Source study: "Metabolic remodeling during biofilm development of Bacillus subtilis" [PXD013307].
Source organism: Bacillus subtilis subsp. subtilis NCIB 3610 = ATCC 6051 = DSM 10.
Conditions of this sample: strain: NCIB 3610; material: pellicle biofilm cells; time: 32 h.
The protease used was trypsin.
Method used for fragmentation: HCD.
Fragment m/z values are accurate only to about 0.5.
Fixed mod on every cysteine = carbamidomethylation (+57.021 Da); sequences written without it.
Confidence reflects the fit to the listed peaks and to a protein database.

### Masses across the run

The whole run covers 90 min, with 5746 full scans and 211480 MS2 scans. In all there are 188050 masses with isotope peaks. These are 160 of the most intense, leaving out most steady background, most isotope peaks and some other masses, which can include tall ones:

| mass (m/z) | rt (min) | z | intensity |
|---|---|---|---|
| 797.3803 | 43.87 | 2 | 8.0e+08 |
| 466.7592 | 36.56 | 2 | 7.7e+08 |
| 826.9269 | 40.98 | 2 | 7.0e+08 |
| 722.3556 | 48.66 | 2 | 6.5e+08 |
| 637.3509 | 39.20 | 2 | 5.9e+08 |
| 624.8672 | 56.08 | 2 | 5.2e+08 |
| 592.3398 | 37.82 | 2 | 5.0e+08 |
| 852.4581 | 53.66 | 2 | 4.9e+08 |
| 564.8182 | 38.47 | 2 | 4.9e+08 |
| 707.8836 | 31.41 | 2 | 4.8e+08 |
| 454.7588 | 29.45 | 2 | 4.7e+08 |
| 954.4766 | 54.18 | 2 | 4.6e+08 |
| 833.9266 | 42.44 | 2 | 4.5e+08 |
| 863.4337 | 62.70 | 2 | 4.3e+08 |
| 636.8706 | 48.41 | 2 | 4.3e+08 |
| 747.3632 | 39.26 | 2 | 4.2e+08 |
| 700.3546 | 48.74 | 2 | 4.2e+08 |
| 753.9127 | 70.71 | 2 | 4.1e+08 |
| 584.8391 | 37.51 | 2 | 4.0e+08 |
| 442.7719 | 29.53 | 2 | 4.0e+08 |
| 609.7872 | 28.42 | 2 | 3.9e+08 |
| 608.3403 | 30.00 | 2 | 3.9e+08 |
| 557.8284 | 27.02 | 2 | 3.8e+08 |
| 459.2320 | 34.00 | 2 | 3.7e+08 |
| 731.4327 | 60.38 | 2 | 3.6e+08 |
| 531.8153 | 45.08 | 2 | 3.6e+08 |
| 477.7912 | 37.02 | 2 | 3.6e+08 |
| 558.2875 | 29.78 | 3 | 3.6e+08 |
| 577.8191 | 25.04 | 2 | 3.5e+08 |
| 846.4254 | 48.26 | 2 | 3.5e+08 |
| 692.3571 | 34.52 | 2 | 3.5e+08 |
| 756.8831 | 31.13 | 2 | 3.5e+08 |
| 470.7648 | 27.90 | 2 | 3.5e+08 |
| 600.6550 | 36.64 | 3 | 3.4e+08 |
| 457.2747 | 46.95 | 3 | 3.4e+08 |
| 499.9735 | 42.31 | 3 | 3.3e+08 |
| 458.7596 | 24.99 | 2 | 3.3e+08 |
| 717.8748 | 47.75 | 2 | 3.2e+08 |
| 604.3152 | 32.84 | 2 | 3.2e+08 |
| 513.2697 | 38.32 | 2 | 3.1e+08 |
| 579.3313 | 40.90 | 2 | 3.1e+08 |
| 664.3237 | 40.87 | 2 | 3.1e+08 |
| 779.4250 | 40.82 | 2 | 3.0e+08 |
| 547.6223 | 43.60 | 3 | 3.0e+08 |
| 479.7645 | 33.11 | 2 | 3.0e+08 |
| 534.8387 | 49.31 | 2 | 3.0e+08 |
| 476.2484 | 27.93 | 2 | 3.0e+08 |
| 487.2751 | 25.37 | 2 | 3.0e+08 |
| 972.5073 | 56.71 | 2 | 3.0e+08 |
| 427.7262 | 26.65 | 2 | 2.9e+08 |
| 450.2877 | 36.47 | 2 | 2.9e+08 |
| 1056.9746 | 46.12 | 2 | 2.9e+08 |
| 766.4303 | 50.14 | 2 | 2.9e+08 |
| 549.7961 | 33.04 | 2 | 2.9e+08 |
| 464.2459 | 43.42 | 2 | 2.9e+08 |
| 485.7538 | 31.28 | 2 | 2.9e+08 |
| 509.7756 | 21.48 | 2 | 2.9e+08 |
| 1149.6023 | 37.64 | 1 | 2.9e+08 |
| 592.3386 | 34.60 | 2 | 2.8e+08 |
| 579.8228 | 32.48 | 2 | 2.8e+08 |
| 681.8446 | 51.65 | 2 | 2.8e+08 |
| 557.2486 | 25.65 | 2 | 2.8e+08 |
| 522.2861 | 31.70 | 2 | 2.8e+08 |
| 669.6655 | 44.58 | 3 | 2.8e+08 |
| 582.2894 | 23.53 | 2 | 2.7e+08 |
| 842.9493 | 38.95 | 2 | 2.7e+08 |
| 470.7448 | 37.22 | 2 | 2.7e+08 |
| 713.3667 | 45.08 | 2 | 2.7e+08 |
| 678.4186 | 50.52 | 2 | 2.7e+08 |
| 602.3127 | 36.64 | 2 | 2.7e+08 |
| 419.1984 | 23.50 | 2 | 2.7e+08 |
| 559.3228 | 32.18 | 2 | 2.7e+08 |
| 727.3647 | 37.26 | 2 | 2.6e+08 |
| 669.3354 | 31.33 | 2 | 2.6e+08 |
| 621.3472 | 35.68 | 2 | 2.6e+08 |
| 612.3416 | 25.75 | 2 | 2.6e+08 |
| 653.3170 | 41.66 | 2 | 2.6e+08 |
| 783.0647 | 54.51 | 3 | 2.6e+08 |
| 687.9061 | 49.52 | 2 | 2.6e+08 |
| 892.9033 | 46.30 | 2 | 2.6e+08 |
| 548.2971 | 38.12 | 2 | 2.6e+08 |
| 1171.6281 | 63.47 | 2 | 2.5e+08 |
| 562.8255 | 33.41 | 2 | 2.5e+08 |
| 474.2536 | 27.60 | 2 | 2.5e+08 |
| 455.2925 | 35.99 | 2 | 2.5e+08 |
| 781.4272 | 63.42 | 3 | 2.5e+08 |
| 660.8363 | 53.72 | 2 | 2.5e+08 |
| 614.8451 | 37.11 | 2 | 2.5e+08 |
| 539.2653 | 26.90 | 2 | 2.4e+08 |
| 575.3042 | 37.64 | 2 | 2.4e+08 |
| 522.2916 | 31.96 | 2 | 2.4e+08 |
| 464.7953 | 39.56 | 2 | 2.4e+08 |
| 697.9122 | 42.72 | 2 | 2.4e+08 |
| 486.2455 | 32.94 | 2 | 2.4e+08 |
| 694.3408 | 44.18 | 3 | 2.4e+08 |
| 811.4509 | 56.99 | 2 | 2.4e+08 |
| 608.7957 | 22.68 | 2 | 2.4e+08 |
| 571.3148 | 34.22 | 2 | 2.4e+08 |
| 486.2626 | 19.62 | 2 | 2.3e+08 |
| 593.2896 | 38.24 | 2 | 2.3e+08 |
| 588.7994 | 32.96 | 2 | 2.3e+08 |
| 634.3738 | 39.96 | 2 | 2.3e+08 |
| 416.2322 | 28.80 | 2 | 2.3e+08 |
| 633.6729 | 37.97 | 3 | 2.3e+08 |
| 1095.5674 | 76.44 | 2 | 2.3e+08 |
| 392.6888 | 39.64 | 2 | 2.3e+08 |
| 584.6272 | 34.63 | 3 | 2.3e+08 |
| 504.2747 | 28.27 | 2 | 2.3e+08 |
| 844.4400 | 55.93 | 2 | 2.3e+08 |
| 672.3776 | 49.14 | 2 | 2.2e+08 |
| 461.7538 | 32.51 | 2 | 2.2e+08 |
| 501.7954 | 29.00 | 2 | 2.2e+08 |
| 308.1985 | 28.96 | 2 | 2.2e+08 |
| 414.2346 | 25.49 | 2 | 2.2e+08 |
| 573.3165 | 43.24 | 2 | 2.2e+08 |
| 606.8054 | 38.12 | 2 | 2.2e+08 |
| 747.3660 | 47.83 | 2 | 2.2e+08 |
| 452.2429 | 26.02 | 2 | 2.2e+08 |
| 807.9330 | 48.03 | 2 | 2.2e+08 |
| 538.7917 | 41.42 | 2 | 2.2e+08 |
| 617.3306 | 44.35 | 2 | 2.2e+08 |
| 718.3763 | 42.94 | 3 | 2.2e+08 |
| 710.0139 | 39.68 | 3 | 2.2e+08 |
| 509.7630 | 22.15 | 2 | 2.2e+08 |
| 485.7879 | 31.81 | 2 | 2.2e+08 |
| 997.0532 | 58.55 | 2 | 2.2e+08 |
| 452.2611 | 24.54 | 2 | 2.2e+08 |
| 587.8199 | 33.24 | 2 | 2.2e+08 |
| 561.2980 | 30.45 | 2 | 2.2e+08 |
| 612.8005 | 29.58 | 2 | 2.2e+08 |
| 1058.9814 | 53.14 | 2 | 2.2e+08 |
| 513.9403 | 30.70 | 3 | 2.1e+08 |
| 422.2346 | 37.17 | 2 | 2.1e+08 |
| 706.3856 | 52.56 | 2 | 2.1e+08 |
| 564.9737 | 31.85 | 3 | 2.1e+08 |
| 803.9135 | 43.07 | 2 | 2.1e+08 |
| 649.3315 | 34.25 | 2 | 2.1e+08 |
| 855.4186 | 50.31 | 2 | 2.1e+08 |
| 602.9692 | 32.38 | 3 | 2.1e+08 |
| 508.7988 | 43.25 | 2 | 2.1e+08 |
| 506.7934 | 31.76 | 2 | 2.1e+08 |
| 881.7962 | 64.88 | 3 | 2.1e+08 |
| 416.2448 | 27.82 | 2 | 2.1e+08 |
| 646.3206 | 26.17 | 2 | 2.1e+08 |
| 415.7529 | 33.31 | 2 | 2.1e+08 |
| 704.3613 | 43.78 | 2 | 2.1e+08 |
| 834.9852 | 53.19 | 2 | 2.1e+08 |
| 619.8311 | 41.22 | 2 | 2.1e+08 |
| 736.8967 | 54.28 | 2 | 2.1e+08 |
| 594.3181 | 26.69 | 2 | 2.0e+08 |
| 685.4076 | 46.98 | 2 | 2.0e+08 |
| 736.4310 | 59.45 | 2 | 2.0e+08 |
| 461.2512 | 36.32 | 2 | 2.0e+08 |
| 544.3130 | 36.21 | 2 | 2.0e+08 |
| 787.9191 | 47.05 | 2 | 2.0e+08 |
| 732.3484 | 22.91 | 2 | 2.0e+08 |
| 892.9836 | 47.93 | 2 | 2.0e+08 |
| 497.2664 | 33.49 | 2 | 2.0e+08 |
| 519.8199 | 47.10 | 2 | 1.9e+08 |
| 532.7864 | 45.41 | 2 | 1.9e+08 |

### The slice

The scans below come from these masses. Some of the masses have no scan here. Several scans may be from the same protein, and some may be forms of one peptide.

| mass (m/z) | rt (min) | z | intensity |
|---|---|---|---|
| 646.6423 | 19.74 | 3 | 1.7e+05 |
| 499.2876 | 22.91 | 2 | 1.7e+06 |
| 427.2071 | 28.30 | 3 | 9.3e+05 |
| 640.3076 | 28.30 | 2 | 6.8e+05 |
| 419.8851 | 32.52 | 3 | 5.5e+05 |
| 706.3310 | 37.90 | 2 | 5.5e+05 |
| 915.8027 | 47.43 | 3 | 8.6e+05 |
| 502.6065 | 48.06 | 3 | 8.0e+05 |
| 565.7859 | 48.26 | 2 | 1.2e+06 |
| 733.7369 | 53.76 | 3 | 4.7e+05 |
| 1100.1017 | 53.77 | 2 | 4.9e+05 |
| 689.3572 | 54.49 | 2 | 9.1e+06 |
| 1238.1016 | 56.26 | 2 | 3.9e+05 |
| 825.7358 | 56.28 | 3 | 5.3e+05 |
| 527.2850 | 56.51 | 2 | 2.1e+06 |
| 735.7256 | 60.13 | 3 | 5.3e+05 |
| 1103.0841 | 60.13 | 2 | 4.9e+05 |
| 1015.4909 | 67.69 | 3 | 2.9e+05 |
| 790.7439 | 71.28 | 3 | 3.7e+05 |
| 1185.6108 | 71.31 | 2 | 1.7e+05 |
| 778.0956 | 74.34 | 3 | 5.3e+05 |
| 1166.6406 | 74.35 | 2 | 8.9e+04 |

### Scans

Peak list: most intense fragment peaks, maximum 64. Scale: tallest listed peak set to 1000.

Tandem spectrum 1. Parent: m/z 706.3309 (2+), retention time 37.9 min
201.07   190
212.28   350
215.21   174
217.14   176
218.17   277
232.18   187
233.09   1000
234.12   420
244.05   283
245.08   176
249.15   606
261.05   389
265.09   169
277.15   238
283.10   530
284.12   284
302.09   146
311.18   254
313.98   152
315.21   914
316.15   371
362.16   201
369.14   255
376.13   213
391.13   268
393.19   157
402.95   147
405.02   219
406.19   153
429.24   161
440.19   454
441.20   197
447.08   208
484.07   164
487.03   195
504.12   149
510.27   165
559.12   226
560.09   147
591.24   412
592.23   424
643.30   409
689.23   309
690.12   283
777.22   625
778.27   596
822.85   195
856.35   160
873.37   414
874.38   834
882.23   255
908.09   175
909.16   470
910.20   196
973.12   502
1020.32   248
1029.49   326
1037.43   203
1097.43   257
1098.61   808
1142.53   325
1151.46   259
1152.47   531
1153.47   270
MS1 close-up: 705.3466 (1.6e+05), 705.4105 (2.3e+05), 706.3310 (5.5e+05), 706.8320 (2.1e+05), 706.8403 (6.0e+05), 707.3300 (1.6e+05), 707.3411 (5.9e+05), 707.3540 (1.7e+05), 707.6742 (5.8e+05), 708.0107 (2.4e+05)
Fragment assignments:
m/z 405.02: y_3 +TER
m/z 591.24: y_5 +SV
m/z 777.22: y_7 +AD
m/z 1151.46: y_10 +DQM
m/z 261.05: b_2 +LF
m/z 376.13: b_3 +D
m/z 233.09: a_2
m/z 487.03: b_4-NH3 or y_4-NH3
m/z 504.12: b_4 or y_4
m/z 908.09: y_8 or b_8
Sequence: LFDQMADSVTER (prob. 99%)
Source protein: Metal-dependent hydrolase (SC09_Contig24orf00083, A0A0D1JFK6)

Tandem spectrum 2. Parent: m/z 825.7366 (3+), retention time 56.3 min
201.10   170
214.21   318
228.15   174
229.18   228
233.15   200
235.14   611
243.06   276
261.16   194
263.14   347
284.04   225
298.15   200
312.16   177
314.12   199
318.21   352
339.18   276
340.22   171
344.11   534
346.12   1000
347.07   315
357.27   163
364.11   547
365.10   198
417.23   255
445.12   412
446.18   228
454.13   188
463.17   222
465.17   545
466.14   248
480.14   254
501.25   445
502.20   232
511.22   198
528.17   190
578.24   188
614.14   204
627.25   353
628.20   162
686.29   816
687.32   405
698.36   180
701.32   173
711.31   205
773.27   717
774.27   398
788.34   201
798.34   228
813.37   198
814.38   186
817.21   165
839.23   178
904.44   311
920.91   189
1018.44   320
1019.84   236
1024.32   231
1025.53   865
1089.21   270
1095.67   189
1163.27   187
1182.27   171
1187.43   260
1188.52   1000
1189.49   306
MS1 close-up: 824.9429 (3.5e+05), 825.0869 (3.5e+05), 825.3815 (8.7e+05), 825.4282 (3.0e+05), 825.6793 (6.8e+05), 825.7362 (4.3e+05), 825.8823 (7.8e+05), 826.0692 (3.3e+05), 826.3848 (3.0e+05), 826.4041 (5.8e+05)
Fragment assignments:
m/z 417.23: y_3 +LER
m/z 686.29: y_6 +PTA
m/z 773.27: y_7 +S
m/z 904.44: y_8 +M
m/z 1018.44: y_9 +N
m/z 711.31: y_12++ +DTW
m/z 627.25: b_6
m/z 1187.43: y_10-NH3
m/z 339.18: a_4
m/z 628.20: b_6 M+1
m/z 687.32: y_6 M+1
m/z 774.27: y_7 M+1
Sequence: AVPVFIDSEPDTWNMSPTALER (prob. 90%)
Source protein: Putative pyridoxal phosphate-dependent aminotransferase EpsN (epsN, Q795J3)

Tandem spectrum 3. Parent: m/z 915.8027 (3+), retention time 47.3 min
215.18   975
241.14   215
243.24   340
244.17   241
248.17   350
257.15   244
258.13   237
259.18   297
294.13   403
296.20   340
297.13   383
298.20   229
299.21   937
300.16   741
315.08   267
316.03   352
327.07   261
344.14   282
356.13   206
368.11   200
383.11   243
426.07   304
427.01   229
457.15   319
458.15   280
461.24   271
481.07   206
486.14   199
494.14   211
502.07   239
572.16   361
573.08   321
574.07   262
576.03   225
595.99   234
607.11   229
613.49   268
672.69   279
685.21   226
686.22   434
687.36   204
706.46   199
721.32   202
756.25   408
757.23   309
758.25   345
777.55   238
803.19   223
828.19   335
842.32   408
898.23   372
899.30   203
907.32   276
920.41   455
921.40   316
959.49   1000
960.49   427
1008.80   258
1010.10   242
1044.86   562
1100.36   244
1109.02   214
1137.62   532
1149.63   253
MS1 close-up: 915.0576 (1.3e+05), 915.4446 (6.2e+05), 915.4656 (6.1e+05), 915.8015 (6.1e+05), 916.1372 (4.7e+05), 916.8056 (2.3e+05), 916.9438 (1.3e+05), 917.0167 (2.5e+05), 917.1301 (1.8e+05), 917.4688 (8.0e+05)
Fragment assignments: none
Sequence: not identified

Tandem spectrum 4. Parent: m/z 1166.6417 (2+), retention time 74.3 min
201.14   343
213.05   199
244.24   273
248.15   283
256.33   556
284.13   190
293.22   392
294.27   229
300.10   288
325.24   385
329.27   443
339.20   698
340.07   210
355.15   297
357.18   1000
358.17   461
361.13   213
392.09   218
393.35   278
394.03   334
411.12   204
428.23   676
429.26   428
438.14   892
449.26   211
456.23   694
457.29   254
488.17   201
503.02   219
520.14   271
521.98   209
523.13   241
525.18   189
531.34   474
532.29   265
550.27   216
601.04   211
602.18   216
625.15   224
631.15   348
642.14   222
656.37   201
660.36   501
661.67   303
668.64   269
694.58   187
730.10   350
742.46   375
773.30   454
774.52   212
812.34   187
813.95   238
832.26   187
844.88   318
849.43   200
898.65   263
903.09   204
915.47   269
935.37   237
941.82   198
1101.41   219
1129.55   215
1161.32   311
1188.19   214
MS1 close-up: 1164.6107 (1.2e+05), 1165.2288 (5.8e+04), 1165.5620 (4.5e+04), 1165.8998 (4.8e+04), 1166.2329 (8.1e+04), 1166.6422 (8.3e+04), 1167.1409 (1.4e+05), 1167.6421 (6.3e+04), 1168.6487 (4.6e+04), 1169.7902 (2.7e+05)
Fragment assignments:
m/z 248.15: y_2 +TK
m/z 361.13: y_3 +L
m/z 531.34: y_5 +GL
m/z 660.36: y_6 +E
m/z 773.30: y_7 +I
m/z 915.47: y_9 +AA
m/z 1129.55: y_11 +TI
m/z 742.46: y_14++ +PQE
m/z 201.14: b_2 +SI
m/z 300.10: b_3 +V
m/z 357.18: b_4 +G
m/z 456.23: b_5 +V
m/z 849.43: b_8 +YET
m/z 339.20: b_4-H2O
m/z 428.23: a_5
Sequence: SIVGVYETPQETIAAIEGLLTK (prob. 99%)
Source protein: Stress response protein YsnF (ysnF, P94560)

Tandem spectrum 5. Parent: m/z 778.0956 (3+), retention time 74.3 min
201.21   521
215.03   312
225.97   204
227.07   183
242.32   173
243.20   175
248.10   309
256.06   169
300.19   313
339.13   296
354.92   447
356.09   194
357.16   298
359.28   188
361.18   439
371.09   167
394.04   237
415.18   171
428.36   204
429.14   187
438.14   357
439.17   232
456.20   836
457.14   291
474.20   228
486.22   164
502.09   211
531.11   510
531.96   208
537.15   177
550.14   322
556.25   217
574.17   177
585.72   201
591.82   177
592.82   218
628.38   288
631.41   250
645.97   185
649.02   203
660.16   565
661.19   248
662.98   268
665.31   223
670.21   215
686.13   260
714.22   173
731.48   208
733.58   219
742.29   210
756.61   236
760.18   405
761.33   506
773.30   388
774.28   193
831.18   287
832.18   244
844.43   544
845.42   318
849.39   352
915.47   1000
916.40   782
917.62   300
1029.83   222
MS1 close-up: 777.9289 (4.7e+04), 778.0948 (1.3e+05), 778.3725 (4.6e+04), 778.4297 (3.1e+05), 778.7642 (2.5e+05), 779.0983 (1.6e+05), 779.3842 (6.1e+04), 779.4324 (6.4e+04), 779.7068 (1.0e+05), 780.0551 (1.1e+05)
The same neutral mass as scan 4, at another charge and at about the same time. The peaks in common include scan 4's b_8, y_2, y_3, y_5, y_6, y_7, y_9 and y_14++.
Fragment assignments:
m/z 248.10: y_2 +TK
m/z 361.18: y_3 +L
m/z 474.20: y_4 +L
m/z 531.11: y_5 +G
m/z 660.16: y_6 +E
m/z 773.30: y_7 +I
m/z 844.43: y_8 +A
m/z 915.47: y_9 +A
m/z 742.29: y_14++
m/z 300.19: b_3 +SIV
m/z 357.16: b_4 +G
m/z 456.20: b_5 +V
m/z 849.39: b_8 +YET
m/z 339.13: b_4-H2O
m/z 457.14: b_5 M+1
m/z 531.96: y_5 M+1
m/z 661.19: y_6 M+1
m/z 774.28: y_7 M+1
m/z 845.42: y_8 M+1
Sequence: SIVGVYETPQETIAAIEGLLTK (prob. 99%)
Source protein: Stress response protein YsnF (ysnF, P94560)

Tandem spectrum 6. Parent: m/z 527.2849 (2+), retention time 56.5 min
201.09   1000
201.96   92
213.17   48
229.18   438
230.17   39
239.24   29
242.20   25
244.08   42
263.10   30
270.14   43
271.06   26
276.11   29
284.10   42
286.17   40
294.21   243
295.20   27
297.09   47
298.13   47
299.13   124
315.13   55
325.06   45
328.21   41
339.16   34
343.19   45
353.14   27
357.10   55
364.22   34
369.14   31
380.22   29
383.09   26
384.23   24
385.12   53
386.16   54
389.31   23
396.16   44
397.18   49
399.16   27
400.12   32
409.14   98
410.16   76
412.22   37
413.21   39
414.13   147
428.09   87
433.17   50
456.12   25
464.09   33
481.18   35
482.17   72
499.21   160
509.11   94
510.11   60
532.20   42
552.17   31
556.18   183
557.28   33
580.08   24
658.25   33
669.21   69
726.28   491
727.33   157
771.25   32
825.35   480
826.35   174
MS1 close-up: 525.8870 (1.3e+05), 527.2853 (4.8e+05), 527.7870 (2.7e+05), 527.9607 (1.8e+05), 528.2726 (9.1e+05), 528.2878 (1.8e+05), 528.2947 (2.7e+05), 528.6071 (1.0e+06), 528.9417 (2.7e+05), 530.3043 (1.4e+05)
Fragment assignments:
m/z 294.21: y_2 +FK
m/z 409.14: y_3 +D
m/z 556.18: y_4 +F
m/z 669.21: y_5 +I
m/z 726.28: y_6 +G
m/z 825.35: y_7 +V
m/z 229.18: b_2 +DI
m/z 328.21: b_3 +V
m/z 385.12: b_4 +G
m/z 276.11: y_2-H2O
m/z 201.09: a_2
m/z 557.28: y_4 M+1
m/z 727.33: y_6 M+1
m/z 826.35: y_7 M+1
Sequence: DIVGIFDFK (prob. 99%)
Source protein: Extracellular matrix regulatory protein B (remB, P37525)

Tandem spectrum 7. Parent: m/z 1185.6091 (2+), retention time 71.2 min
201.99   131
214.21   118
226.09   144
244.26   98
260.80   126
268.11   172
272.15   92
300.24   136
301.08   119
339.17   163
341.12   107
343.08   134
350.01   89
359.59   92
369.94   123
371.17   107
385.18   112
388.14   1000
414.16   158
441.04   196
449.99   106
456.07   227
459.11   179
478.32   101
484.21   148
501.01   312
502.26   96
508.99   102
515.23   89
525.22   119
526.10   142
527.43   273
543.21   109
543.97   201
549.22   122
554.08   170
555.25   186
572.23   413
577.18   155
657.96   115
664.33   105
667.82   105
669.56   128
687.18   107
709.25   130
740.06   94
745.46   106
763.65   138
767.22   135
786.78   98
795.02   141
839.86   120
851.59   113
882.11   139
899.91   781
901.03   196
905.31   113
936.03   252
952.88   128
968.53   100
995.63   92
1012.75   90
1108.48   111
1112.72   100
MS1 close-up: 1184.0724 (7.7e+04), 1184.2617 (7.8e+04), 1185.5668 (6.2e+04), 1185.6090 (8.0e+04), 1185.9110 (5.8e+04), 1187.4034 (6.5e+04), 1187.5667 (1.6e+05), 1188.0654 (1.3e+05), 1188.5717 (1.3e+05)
Fragment assignments:
m/z 745.46: y_6
m/z 1108.48: y_9 +SFE
m/z 795.02: y_14++
m/z 851.59: y_15++ +L
m/z 899.91: y_16++ +P
m/z 201.99: b_2 +SN
m/z 388.14: b_3 +W
m/z 501.01: b_4 +I
m/z 572.23: b_5 +A
m/z 369.94: b_3-H2O
m/z 484.21: b_4-NH3
m/z 554.08: b_5-H2O
m/z 555.25: b_5-NH3
Sequence: SNWIAPLGPLVNSFEEQLAER (prob. 99%)
Source protein: Putative pyridoxal phosphate-dependent aminotransferase EpsN (epsN, Q795J3)

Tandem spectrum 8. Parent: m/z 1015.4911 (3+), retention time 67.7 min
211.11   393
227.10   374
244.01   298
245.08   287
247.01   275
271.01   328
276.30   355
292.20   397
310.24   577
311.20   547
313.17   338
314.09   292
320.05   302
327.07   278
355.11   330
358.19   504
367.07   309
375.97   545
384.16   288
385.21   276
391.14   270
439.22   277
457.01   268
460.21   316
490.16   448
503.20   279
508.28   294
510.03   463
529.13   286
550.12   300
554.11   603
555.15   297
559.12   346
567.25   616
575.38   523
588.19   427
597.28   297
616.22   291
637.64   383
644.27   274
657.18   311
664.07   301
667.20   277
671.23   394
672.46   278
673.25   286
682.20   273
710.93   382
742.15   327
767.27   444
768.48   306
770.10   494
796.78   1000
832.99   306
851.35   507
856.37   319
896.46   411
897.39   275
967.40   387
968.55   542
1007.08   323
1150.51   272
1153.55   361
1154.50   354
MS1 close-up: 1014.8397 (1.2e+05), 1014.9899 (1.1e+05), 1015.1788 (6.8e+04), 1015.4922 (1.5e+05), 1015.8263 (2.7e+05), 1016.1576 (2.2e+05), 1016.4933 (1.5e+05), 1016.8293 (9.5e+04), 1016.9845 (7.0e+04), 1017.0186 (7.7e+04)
Fragment assignments:
m/z 310.24: y_2 +YK
m/z 510.03: y_4 +TV
m/z 567.25: y_5 +G
m/z 767.27: y_7 +SL
m/z 384.16: y_7++
m/z 896.46: y_8 +E
m/z 967.40: y_9 +A
m/z 1153.55: y_11 +DA
m/z 796.78: y_15++
m/z 247.01: b_2 +MD
m/z 375.97: b_3 +E
m/z 588.19: b_5 +IV
m/z 391.14: y_3-H2O
m/z 897.39: y_8 M+1
Sequence: MDEIVSLCDAYGVPVIEDAAESLGTVYK (prob. 90%)
Source protein: Putative pyridoxal phosphate-dependent aminotransferase EpsN (epsN, Q795J3)

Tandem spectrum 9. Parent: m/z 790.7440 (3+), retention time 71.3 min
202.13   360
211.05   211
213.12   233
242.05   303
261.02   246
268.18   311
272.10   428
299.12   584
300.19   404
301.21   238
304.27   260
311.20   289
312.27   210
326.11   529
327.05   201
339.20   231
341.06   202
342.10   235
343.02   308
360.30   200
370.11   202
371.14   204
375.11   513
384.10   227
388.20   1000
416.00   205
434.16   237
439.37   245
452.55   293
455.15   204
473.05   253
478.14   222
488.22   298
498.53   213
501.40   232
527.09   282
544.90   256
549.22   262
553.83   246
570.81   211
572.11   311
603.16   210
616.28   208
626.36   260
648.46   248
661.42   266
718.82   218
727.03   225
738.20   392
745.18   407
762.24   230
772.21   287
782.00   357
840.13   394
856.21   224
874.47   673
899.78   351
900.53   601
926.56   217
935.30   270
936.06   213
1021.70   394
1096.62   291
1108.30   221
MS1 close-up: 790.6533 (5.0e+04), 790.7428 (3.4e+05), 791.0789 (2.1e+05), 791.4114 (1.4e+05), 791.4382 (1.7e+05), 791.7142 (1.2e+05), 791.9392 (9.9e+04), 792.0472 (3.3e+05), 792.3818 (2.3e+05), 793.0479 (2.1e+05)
The same neutral mass as scan 7, in a different charge state and at about the same time. The peaks in common include that scan's b_2, b_3, b_5, y_6, y_9 and y_16++.
Fragment assignments:
m/z 304.27: y_2 +ER
m/z 375.11: y_3 +A
m/z 488.22: y_4 +L
m/z 616.28: y_5 +Q
m/z 745.18: y_6 +E
m/z 874.47: y_7 +E
m/z 1021.70: y_8 +F
m/z 1108.30: y_9 +S
m/z 661.42: y_11++ +VN
m/z 899.78: y_16++
m/z 935.30: y_17++ +A
m/z 202.13: b_2 +SN
m/z 388.20: b_3 +W
m/z 572.11: b_5 +IA
m/z 370.11: b_3-H2O
m/z 371.14: b_3-NH3
Sequence: SNWIAPLGPLVNSFEEQLAER (prob. 99%)
Source protein: Putative pyridoxal phosphate-dependent aminotransferase EpsN (epsN, Q795J3)

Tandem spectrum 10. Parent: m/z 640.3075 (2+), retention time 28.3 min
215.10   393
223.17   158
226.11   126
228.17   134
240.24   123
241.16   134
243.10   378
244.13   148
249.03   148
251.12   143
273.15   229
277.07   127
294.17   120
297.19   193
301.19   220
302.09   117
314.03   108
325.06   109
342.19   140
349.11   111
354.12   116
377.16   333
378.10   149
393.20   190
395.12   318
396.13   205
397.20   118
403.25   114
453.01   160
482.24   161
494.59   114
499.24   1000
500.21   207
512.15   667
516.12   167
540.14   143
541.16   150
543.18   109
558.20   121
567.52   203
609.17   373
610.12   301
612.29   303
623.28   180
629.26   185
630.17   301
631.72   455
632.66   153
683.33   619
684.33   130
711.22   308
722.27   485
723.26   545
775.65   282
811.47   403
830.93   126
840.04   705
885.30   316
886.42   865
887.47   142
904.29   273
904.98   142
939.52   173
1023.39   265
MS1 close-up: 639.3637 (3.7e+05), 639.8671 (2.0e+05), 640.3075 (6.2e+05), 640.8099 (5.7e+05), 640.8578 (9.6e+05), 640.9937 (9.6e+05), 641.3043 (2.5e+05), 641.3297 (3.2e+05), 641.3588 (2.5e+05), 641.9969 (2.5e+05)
Fragment assignments:
m/z 393.20: y_3 +AFR
m/z 609.17: y_5 +SE
m/z 722.27: y_6 +I
m/z 885.30: y_7 +Y
m/z 512.15: y_8++ +H
m/z 395.12: b_3 +EQH
m/z 558.20: b_4 +Y
m/z 377.16: b_3-H2O
m/z 540.14: b_4-H2O
m/z 541.16: b_4-NH3
Sequence: EQHYISEAFR (prob. 99%)
Source protein: Putative pyridoxal phosphate-dependent aminotransferase EpsN (epsN, Q795J3)

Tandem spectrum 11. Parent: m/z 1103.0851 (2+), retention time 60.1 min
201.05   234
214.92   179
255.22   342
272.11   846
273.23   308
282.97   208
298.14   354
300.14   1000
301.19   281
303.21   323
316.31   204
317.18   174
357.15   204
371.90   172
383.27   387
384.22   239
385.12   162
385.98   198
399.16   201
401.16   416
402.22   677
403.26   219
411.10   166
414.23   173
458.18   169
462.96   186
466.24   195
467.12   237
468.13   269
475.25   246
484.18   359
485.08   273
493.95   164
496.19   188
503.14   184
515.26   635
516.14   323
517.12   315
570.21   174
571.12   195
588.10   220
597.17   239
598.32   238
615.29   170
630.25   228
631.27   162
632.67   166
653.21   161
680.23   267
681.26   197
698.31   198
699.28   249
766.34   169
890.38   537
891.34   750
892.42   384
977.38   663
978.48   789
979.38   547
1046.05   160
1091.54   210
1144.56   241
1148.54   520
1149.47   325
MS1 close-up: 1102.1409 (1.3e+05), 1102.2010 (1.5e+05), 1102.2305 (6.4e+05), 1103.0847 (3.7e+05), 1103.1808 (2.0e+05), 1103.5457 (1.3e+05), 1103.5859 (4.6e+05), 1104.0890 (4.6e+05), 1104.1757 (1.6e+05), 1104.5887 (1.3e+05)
Fragment assignments:
m/z 303.21: y_2 +QR
m/z 402.22: y_3 +V
m/z 515.26: y_4 +I
m/z 630.25: y_5 +D
m/z 890.38: y_7 +PY
m/z 977.38: y_8 +S
m/z 300.14: b_2 +WL
m/z 401.16: b_3 +T
m/z 615.29: b_5 +TL
m/z 484.18: b_4-H2O
m/z 698.31: b_6-H2O
m/z 272.11: a_2
m/z 403.26: y_3 M+1
Sequence: WLTTLTLDNGLSPYDIVQR (prob. 99%)
Source protein: Putative pyridoxal phosphate-dependent aminotransferase EpsN (epsN, Q795J3)

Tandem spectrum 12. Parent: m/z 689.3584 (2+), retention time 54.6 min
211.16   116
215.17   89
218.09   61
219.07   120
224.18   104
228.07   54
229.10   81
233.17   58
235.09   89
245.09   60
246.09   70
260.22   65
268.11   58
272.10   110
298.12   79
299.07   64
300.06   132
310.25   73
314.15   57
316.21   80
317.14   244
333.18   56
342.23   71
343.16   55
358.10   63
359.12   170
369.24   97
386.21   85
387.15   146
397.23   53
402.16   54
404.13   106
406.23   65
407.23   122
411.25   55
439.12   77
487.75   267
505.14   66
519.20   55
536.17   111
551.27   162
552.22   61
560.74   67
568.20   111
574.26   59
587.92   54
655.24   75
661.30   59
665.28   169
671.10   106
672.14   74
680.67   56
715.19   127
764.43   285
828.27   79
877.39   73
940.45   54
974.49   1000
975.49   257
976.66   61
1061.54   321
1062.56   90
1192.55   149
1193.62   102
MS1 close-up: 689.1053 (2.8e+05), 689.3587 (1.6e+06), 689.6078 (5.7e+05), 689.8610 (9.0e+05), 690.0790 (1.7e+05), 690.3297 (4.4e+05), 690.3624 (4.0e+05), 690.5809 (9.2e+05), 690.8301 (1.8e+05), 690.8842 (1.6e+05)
Fragment assignments:
m/z 260.22: y_2 +LK
m/z 407.23: y_3 +F
m/z 536.17: y_4 +E
m/z 665.28: y_5 +E
m/z 764.43: y_6 +V
m/z 877.39: y_7 +I
m/z 974.49: y_8 +P
m/z 487.75: y_8++
m/z 1061.54: y_9 +S
m/z 1192.55: y_10 +M
m/z 317.14: b_3 +ANM
m/z 404.13: b_4 +S
m/z 519.20: y_4-NH3
m/z 300.06: b_3-NH3
m/z 386.21: b_4-H2O
m/z 387.15: b_4-NH3
m/z 975.49: y_8 M+1
m/z 1062.56: y_9 M+1
m/z 1193.62: y_10 M+1
Sequence: ANMSPIVEEFLK (prob. 99%)
Source protein: Extracellular matrix regulatory protein B (remB, P37525)

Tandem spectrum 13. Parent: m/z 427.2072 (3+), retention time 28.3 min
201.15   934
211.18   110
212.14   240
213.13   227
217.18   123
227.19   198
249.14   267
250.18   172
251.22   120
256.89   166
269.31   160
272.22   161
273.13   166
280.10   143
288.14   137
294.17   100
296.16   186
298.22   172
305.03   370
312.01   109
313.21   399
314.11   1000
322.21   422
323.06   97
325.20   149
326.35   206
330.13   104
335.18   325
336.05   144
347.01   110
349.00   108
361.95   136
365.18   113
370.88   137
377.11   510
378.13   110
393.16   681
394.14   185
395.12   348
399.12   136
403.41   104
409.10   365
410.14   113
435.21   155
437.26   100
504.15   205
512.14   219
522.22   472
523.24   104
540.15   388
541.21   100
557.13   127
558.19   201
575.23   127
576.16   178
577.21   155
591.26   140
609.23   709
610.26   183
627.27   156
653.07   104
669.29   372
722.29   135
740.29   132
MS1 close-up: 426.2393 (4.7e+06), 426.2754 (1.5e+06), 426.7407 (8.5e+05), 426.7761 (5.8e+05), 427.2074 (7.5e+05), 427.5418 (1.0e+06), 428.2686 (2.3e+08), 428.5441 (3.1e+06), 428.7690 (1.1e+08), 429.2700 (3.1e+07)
The same neutral mass as scan 10, at another charge and at about the same time. The peaks in common include scan 10's b_3, b_4, y_3, y_5 and y_6.
Fragment assignments:
m/z 322.21: y_2 +FR
m/z 393.16: y_3 +A
m/z 522.22: y_4 +E
m/z 609.23: y_5 +S
m/z 305.03: y_5++
m/z 722.29: y_6 +I
m/z 361.95: y_6++
m/z 395.12: b_3 +EQH
m/z 558.19: b_4 +Y
m/z 377.11: b_3-H2O
m/z 540.15: b_4-H2O
m/z 394.14: y_3 M+1
m/z 523.24: y_4 M+1
m/z 610.26: y_5 M+1
Sequence: EQHYISEAFR (prob. 99%)
Source protein: Putative pyridoxal phosphate-dependent aminotransferase EpsN (epsN, Q795J3)

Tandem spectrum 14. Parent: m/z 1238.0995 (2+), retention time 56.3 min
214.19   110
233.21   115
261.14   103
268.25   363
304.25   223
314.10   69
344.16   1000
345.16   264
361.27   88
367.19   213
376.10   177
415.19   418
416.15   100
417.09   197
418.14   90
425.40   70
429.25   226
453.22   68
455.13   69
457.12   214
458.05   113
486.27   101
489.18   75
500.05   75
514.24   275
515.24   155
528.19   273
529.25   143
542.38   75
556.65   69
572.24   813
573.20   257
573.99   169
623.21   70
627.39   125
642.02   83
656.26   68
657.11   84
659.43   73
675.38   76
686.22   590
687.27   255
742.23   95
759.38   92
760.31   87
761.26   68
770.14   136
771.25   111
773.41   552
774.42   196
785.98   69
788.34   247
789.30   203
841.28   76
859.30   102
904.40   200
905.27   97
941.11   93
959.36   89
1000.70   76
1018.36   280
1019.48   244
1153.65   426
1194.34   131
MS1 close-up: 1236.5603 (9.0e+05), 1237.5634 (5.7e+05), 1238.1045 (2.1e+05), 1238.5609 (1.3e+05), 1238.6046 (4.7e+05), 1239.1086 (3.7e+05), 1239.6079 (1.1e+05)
Same neutral mass as scan 2, at another charge and at about the same time. The peaks in common include scan 2's b_6, y_3, y_6, y_7, y_8 and y_9.
Fragment assignments:
m/z 304.25: y_2 +ER
m/z 417.09: y_3 +L
m/z 686.22: y_6 +PTA
m/z 773.41: y_7 +S
m/z 904.40: y_8 +M
m/z 1018.36: y_9 +N
m/z 759.38: y_13++
m/z 268.25: b_3 +AVP
m/z 367.19: b_4 +V
m/z 514.24: b_5 +F
m/z 627.39: b_6 +I
m/z 742.23: b_7 +D
m/z 572.24: y_5-NH3
m/z 486.27: a_5
m/z 573.20: y_5-NH3 M+1
m/z 687.27: y_6 M+1
m/z 774.42: y_7 M+1
m/z 905.27: y_8 M+1
Sequence: AVPVFIDSEPDTWNMSPTALER (prob. 99%)
Source protein: Putative pyridoxal phosphate-dependent aminotransferase EpsN (epsN, Q795J3)

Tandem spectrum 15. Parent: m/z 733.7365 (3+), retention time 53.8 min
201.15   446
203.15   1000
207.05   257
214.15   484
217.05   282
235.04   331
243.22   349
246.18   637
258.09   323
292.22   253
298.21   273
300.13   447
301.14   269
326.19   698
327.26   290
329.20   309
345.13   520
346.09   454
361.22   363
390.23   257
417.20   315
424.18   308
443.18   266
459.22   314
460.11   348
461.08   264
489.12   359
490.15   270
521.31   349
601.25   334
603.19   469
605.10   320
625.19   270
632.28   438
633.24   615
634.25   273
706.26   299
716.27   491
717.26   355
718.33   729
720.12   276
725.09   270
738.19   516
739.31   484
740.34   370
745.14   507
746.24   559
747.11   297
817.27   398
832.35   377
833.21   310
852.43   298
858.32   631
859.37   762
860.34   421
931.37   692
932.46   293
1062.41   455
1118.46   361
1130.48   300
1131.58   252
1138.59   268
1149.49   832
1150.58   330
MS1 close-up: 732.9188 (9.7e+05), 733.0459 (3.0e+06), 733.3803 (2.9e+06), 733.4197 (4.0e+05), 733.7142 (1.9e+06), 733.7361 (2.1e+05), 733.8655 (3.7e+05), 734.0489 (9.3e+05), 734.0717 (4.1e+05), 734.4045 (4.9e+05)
Fragment assignments:
m/z 361.22: y_3 +TLK
m/z 832.35: y_8
m/z 201.15: b_2 +SI
m/z 300.13: b_3 +V
Sequence: SIVVTVQNIYYSPLSSSTLK (prob. 90%)
Source protein: Extracellular matrix regulatory protein B (remB, P37525)

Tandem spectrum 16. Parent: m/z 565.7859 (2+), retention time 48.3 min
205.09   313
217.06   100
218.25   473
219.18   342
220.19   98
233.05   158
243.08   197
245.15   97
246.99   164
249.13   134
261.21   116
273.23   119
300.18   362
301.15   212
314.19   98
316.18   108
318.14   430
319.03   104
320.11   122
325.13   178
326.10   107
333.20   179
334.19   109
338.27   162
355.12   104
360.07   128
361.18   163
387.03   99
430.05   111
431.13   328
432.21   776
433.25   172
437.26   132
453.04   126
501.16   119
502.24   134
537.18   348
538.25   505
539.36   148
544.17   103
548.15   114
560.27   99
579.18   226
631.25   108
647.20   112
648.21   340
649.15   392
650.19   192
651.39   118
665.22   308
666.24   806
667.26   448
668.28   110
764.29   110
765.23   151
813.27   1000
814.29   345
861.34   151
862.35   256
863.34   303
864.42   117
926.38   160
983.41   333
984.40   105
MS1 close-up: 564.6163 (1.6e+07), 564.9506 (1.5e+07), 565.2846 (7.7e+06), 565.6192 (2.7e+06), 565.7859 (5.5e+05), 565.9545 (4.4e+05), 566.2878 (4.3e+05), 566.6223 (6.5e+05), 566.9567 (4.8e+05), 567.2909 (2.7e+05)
Fragment assignments:
m/z 261.21: y_2 +NK
m/z 432.21: y_4 +NG
m/z 579.18: y_5 +F
m/z 666.24: y_6 +S
m/z 813.27: y_7 +F
m/z 926.38: y_8 +I
m/z 983.41: y_9 +G
m/z 205.09: b_2 +FG
m/z 243.08: y_2-H2O
m/z 437.26: a_4
m/z 300.18: y_3-H2O or b_3-H2O
m/z 318.14: y_3 or b_3
m/z 433.25: y_4 M+1
m/z 667.26: y_6 M+1
m/z 814.29: y_7 M+1
Sequence: FGIFSFNGNK (prob. 99%)
Source protein: Putative pyridoxal phosphate-dependent aminotransferase EpsN (epsN, Q795J3)

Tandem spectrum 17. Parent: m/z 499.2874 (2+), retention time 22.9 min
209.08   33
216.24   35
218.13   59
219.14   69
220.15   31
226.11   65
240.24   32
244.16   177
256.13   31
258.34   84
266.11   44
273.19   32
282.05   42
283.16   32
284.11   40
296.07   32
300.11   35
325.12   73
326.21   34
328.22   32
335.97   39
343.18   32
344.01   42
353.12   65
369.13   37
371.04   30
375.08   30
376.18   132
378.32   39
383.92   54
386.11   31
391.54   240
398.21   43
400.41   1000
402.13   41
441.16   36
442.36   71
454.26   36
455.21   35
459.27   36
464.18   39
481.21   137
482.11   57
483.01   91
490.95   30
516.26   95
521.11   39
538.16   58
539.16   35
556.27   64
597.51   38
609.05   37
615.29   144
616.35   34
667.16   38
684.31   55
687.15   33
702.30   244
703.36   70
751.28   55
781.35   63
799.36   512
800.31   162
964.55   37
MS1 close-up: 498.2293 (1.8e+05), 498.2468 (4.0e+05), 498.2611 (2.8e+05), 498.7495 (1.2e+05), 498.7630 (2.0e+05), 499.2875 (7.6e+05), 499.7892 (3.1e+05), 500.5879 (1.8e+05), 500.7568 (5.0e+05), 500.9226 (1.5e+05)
Fragment assignments:
m/z 244.16: y_2 +PK
m/z 402.13: y_4 +GT
m/z 516.26: y_5 +N
m/z 615.29: y_6 +V
m/z 702.30: y_7 +S
m/z 799.36: y_8 +P
m/z 400.41: y_8++
m/z 296.07: b_3 +VVP
m/z 226.11: y_2-H2O
m/z 328.22: y_3-NH3
m/z 684.31: y_7-H2O
m/z 781.35: y_8-H2O
m/z 464.18: b_5-H2O
m/z 454.26: a_5
m/z 616.35: y_6 M+1
m/z 703.36: y_7 M+1
m/z 800.31: y_8 M+1
Sequence: VVPSVNGTPK (prob. 95%)
Source protein: Extracellular matrix regulatory protein B (remB, P37525)

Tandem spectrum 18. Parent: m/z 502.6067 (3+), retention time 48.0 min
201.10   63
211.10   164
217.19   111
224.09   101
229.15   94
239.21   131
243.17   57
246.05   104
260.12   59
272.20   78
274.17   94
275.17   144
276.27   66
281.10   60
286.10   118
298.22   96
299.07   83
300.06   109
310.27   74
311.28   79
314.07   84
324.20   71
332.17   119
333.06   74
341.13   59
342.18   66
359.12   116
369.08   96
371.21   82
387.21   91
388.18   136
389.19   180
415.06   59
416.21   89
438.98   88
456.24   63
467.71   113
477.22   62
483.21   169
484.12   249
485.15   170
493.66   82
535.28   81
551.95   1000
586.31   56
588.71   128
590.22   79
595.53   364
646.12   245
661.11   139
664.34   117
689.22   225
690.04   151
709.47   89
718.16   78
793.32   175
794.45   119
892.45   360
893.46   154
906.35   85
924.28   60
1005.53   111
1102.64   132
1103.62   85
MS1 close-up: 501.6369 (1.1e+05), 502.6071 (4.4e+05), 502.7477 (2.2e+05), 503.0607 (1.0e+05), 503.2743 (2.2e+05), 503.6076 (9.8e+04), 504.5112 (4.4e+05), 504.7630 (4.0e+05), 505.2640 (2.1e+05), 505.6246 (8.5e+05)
Compared with scan 12, this peptide measures about 128.10 Da heavier. Moved by the same mass: that scan's y_2 to 388.18 (y_3 here), y_3 to 535.28 (y_4 here), y_4 to 664.34 (y_5 here), y_5 to 793.32 (y_6 here), y_6 to 892.45 (y_7 here).
Fragment assignments:
m/z 275.17: y_2 +KK
m/z 388.18: y_3 +L
m/z 535.28: y_4 +F
m/z 664.34: y_5 +E
m/z 793.32: y_6 +E
m/z 892.45: y_7 +V
m/z 1005.53: y_8 +I
m/z 1102.64: y_9 +P
m/z 551.95: y_9++
m/z 595.53: y_10++ +S
m/z 661.11: y_11++ +M
m/z 371.21: y_3-NH3
m/z 300.06: b_3-NH3
m/z 483.21: b_5-H2O
m/z 484.12: b_5-NH3
m/z 477.22: b_9-H2O++
m/z 893.46: y_7 M+1
m/z 1103.62: y_9 M+1
Sequence: ANMSPIVEEFLKK (prob. 99%)
Source protein: Extracellular matrix regulatory protein B (remB, P37525)

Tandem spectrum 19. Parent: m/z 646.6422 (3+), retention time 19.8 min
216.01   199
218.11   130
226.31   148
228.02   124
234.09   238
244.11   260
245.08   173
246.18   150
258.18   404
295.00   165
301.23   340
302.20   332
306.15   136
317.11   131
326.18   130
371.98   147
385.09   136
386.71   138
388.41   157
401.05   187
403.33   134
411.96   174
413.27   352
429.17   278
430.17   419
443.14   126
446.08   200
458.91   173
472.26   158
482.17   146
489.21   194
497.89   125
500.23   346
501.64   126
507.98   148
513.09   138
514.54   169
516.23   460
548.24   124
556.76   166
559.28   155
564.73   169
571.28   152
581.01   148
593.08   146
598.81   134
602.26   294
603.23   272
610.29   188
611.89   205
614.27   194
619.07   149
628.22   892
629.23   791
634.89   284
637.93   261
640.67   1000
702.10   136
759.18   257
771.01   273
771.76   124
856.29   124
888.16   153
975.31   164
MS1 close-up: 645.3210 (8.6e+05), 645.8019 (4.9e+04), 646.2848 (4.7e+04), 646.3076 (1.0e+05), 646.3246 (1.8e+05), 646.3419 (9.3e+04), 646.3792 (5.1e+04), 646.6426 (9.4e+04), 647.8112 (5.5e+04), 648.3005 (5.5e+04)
Fragment assignments:
m/z 556.76: y_9++
m/z 771.01: y_12++ +HYQ
m/z 856.29: y_14++ +AV
m/z 413.27: b_7++
m/z 628.22: y_5-H2O
m/z 516.23: b_5-H2O or b_9-H2O++
m/z 571.28: y_4-H2O or y_14+++
m/z 640.67: prec-H2O+++
Sequence: EPAVHYQHSEIGHNYR selected as M+1 (prob. 98%)
Source protein: Putative pyridoxal phosphate-dependent aminotransferase EpsN (epsN, Q795J3)

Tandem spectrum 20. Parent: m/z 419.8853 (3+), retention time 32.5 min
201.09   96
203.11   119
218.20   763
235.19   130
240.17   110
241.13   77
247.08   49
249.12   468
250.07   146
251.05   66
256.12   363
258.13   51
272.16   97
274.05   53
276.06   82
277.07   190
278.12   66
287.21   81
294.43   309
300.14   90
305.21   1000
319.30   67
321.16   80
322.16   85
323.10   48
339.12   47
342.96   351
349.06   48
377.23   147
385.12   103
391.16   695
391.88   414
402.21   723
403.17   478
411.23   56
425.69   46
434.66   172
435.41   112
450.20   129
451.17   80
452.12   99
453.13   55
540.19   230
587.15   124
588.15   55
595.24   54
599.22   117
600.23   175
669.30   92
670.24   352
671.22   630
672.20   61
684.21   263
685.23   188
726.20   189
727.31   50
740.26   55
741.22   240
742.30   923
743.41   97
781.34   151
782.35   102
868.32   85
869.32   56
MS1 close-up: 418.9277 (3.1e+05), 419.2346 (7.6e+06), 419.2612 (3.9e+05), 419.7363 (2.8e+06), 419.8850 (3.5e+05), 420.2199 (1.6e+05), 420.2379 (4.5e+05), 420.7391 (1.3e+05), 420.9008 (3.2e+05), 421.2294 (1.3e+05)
Fragment assignments:
m/z 450.20: y_4
m/z 587.15: y_5 +H
m/z 294.43: y_5++
m/z 684.21: y_6 +P
m/z 342.96: y_6++
m/z 781.34: y_7 +P
m/z 391.16: y_7++
m/z 868.32: y_8 +S
m/z 434.66: y_8++
m/z 277.07: b_2 +IY
m/z 671.22: b_6
m/z 425.69: y_8-H2O++
m/z 249.12: a_2
m/z 588.15: y_5 M+1
m/z 672.20: b_6 M+1
m/z 869.32: y_8 M+1
Sequence: IYLSPPHMSGR (prob. 99%)
Source protein: Putative pyridoxal phosphate-dependent aminotransferase EpsN (epsN, Q795J3)

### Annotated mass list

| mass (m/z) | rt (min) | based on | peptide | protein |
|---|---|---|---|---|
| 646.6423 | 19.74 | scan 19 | EPAVHYQHSEIGHNYR selected as M+1 | epsN |
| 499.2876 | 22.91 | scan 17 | VVPSVNGTPK | remB |
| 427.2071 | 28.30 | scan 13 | EQHYISEAFR | epsN |
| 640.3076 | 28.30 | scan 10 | EQHYISEAFR | epsN |
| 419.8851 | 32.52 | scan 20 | IYLSPPHMSGR | epsN |
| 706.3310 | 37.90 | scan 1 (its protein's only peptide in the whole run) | LFDQMADSVTER | Metal-dependent hydrolase (A0A0D1JFK6) (rests on one peptide) |
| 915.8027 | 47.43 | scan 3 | no label | - |
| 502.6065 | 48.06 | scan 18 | ANMSPIVEEFLKK | remB |
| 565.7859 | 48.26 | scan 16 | FGIFSFNGNK | epsN |
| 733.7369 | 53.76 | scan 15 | SIVVTVQNIYYSPLSSSTLK | remB |
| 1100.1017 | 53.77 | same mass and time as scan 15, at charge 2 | SIVVTVQNIYYSPLSSSTLK | remB |
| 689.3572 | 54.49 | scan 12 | ANMSPIVEEFLK | remB |
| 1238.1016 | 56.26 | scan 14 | AVPVFIDSEPDTWNMSPTALER | epsN |
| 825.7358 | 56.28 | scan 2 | AVPVFIDSEPDTWNMSPTALER | epsN |
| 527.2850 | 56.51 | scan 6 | DIVGIFDFK | remB |
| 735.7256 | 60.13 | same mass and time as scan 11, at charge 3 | WLTTLTLDNGLSPYDIVQR | epsN |
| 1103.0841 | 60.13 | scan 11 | WLTTLTLDNGLSPYDIVQR | epsN |
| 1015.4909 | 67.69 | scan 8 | MDEIVSLCDAYGVPVIEDAAESLGTVYK | epsN |
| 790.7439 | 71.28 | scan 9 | SNWIAPLGPLVNSFEEQLAER | epsN |
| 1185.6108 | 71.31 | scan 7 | SNWIAPLGPLVNSFEEQLAER | epsN |
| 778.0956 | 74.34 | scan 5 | SIVGVYETPQETIAAIEGLLTK | ysnF |
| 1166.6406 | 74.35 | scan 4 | SIVGVYETPQETIAAIEGLLTK | ysnF |

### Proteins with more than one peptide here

- Scans 2, 7, 8, 9, 10, 11, 13, 14, 16, 19 and 20: 8 peptides of Putative pyridoxal phosphate-dependent aminotransferase EpsN (epsN, Q795J3). These scans cover residues 5-46, 96-117, 144-171, 181-190, 220-235 and 289-307 of its 388 residues.
- Scans 6, 12, 15, 17 and 18: 5 peptides of Extracellular matrix regulatory protein B (remB, P37525). These scans cover residues 15-36 and 41-70 of its 81 residues.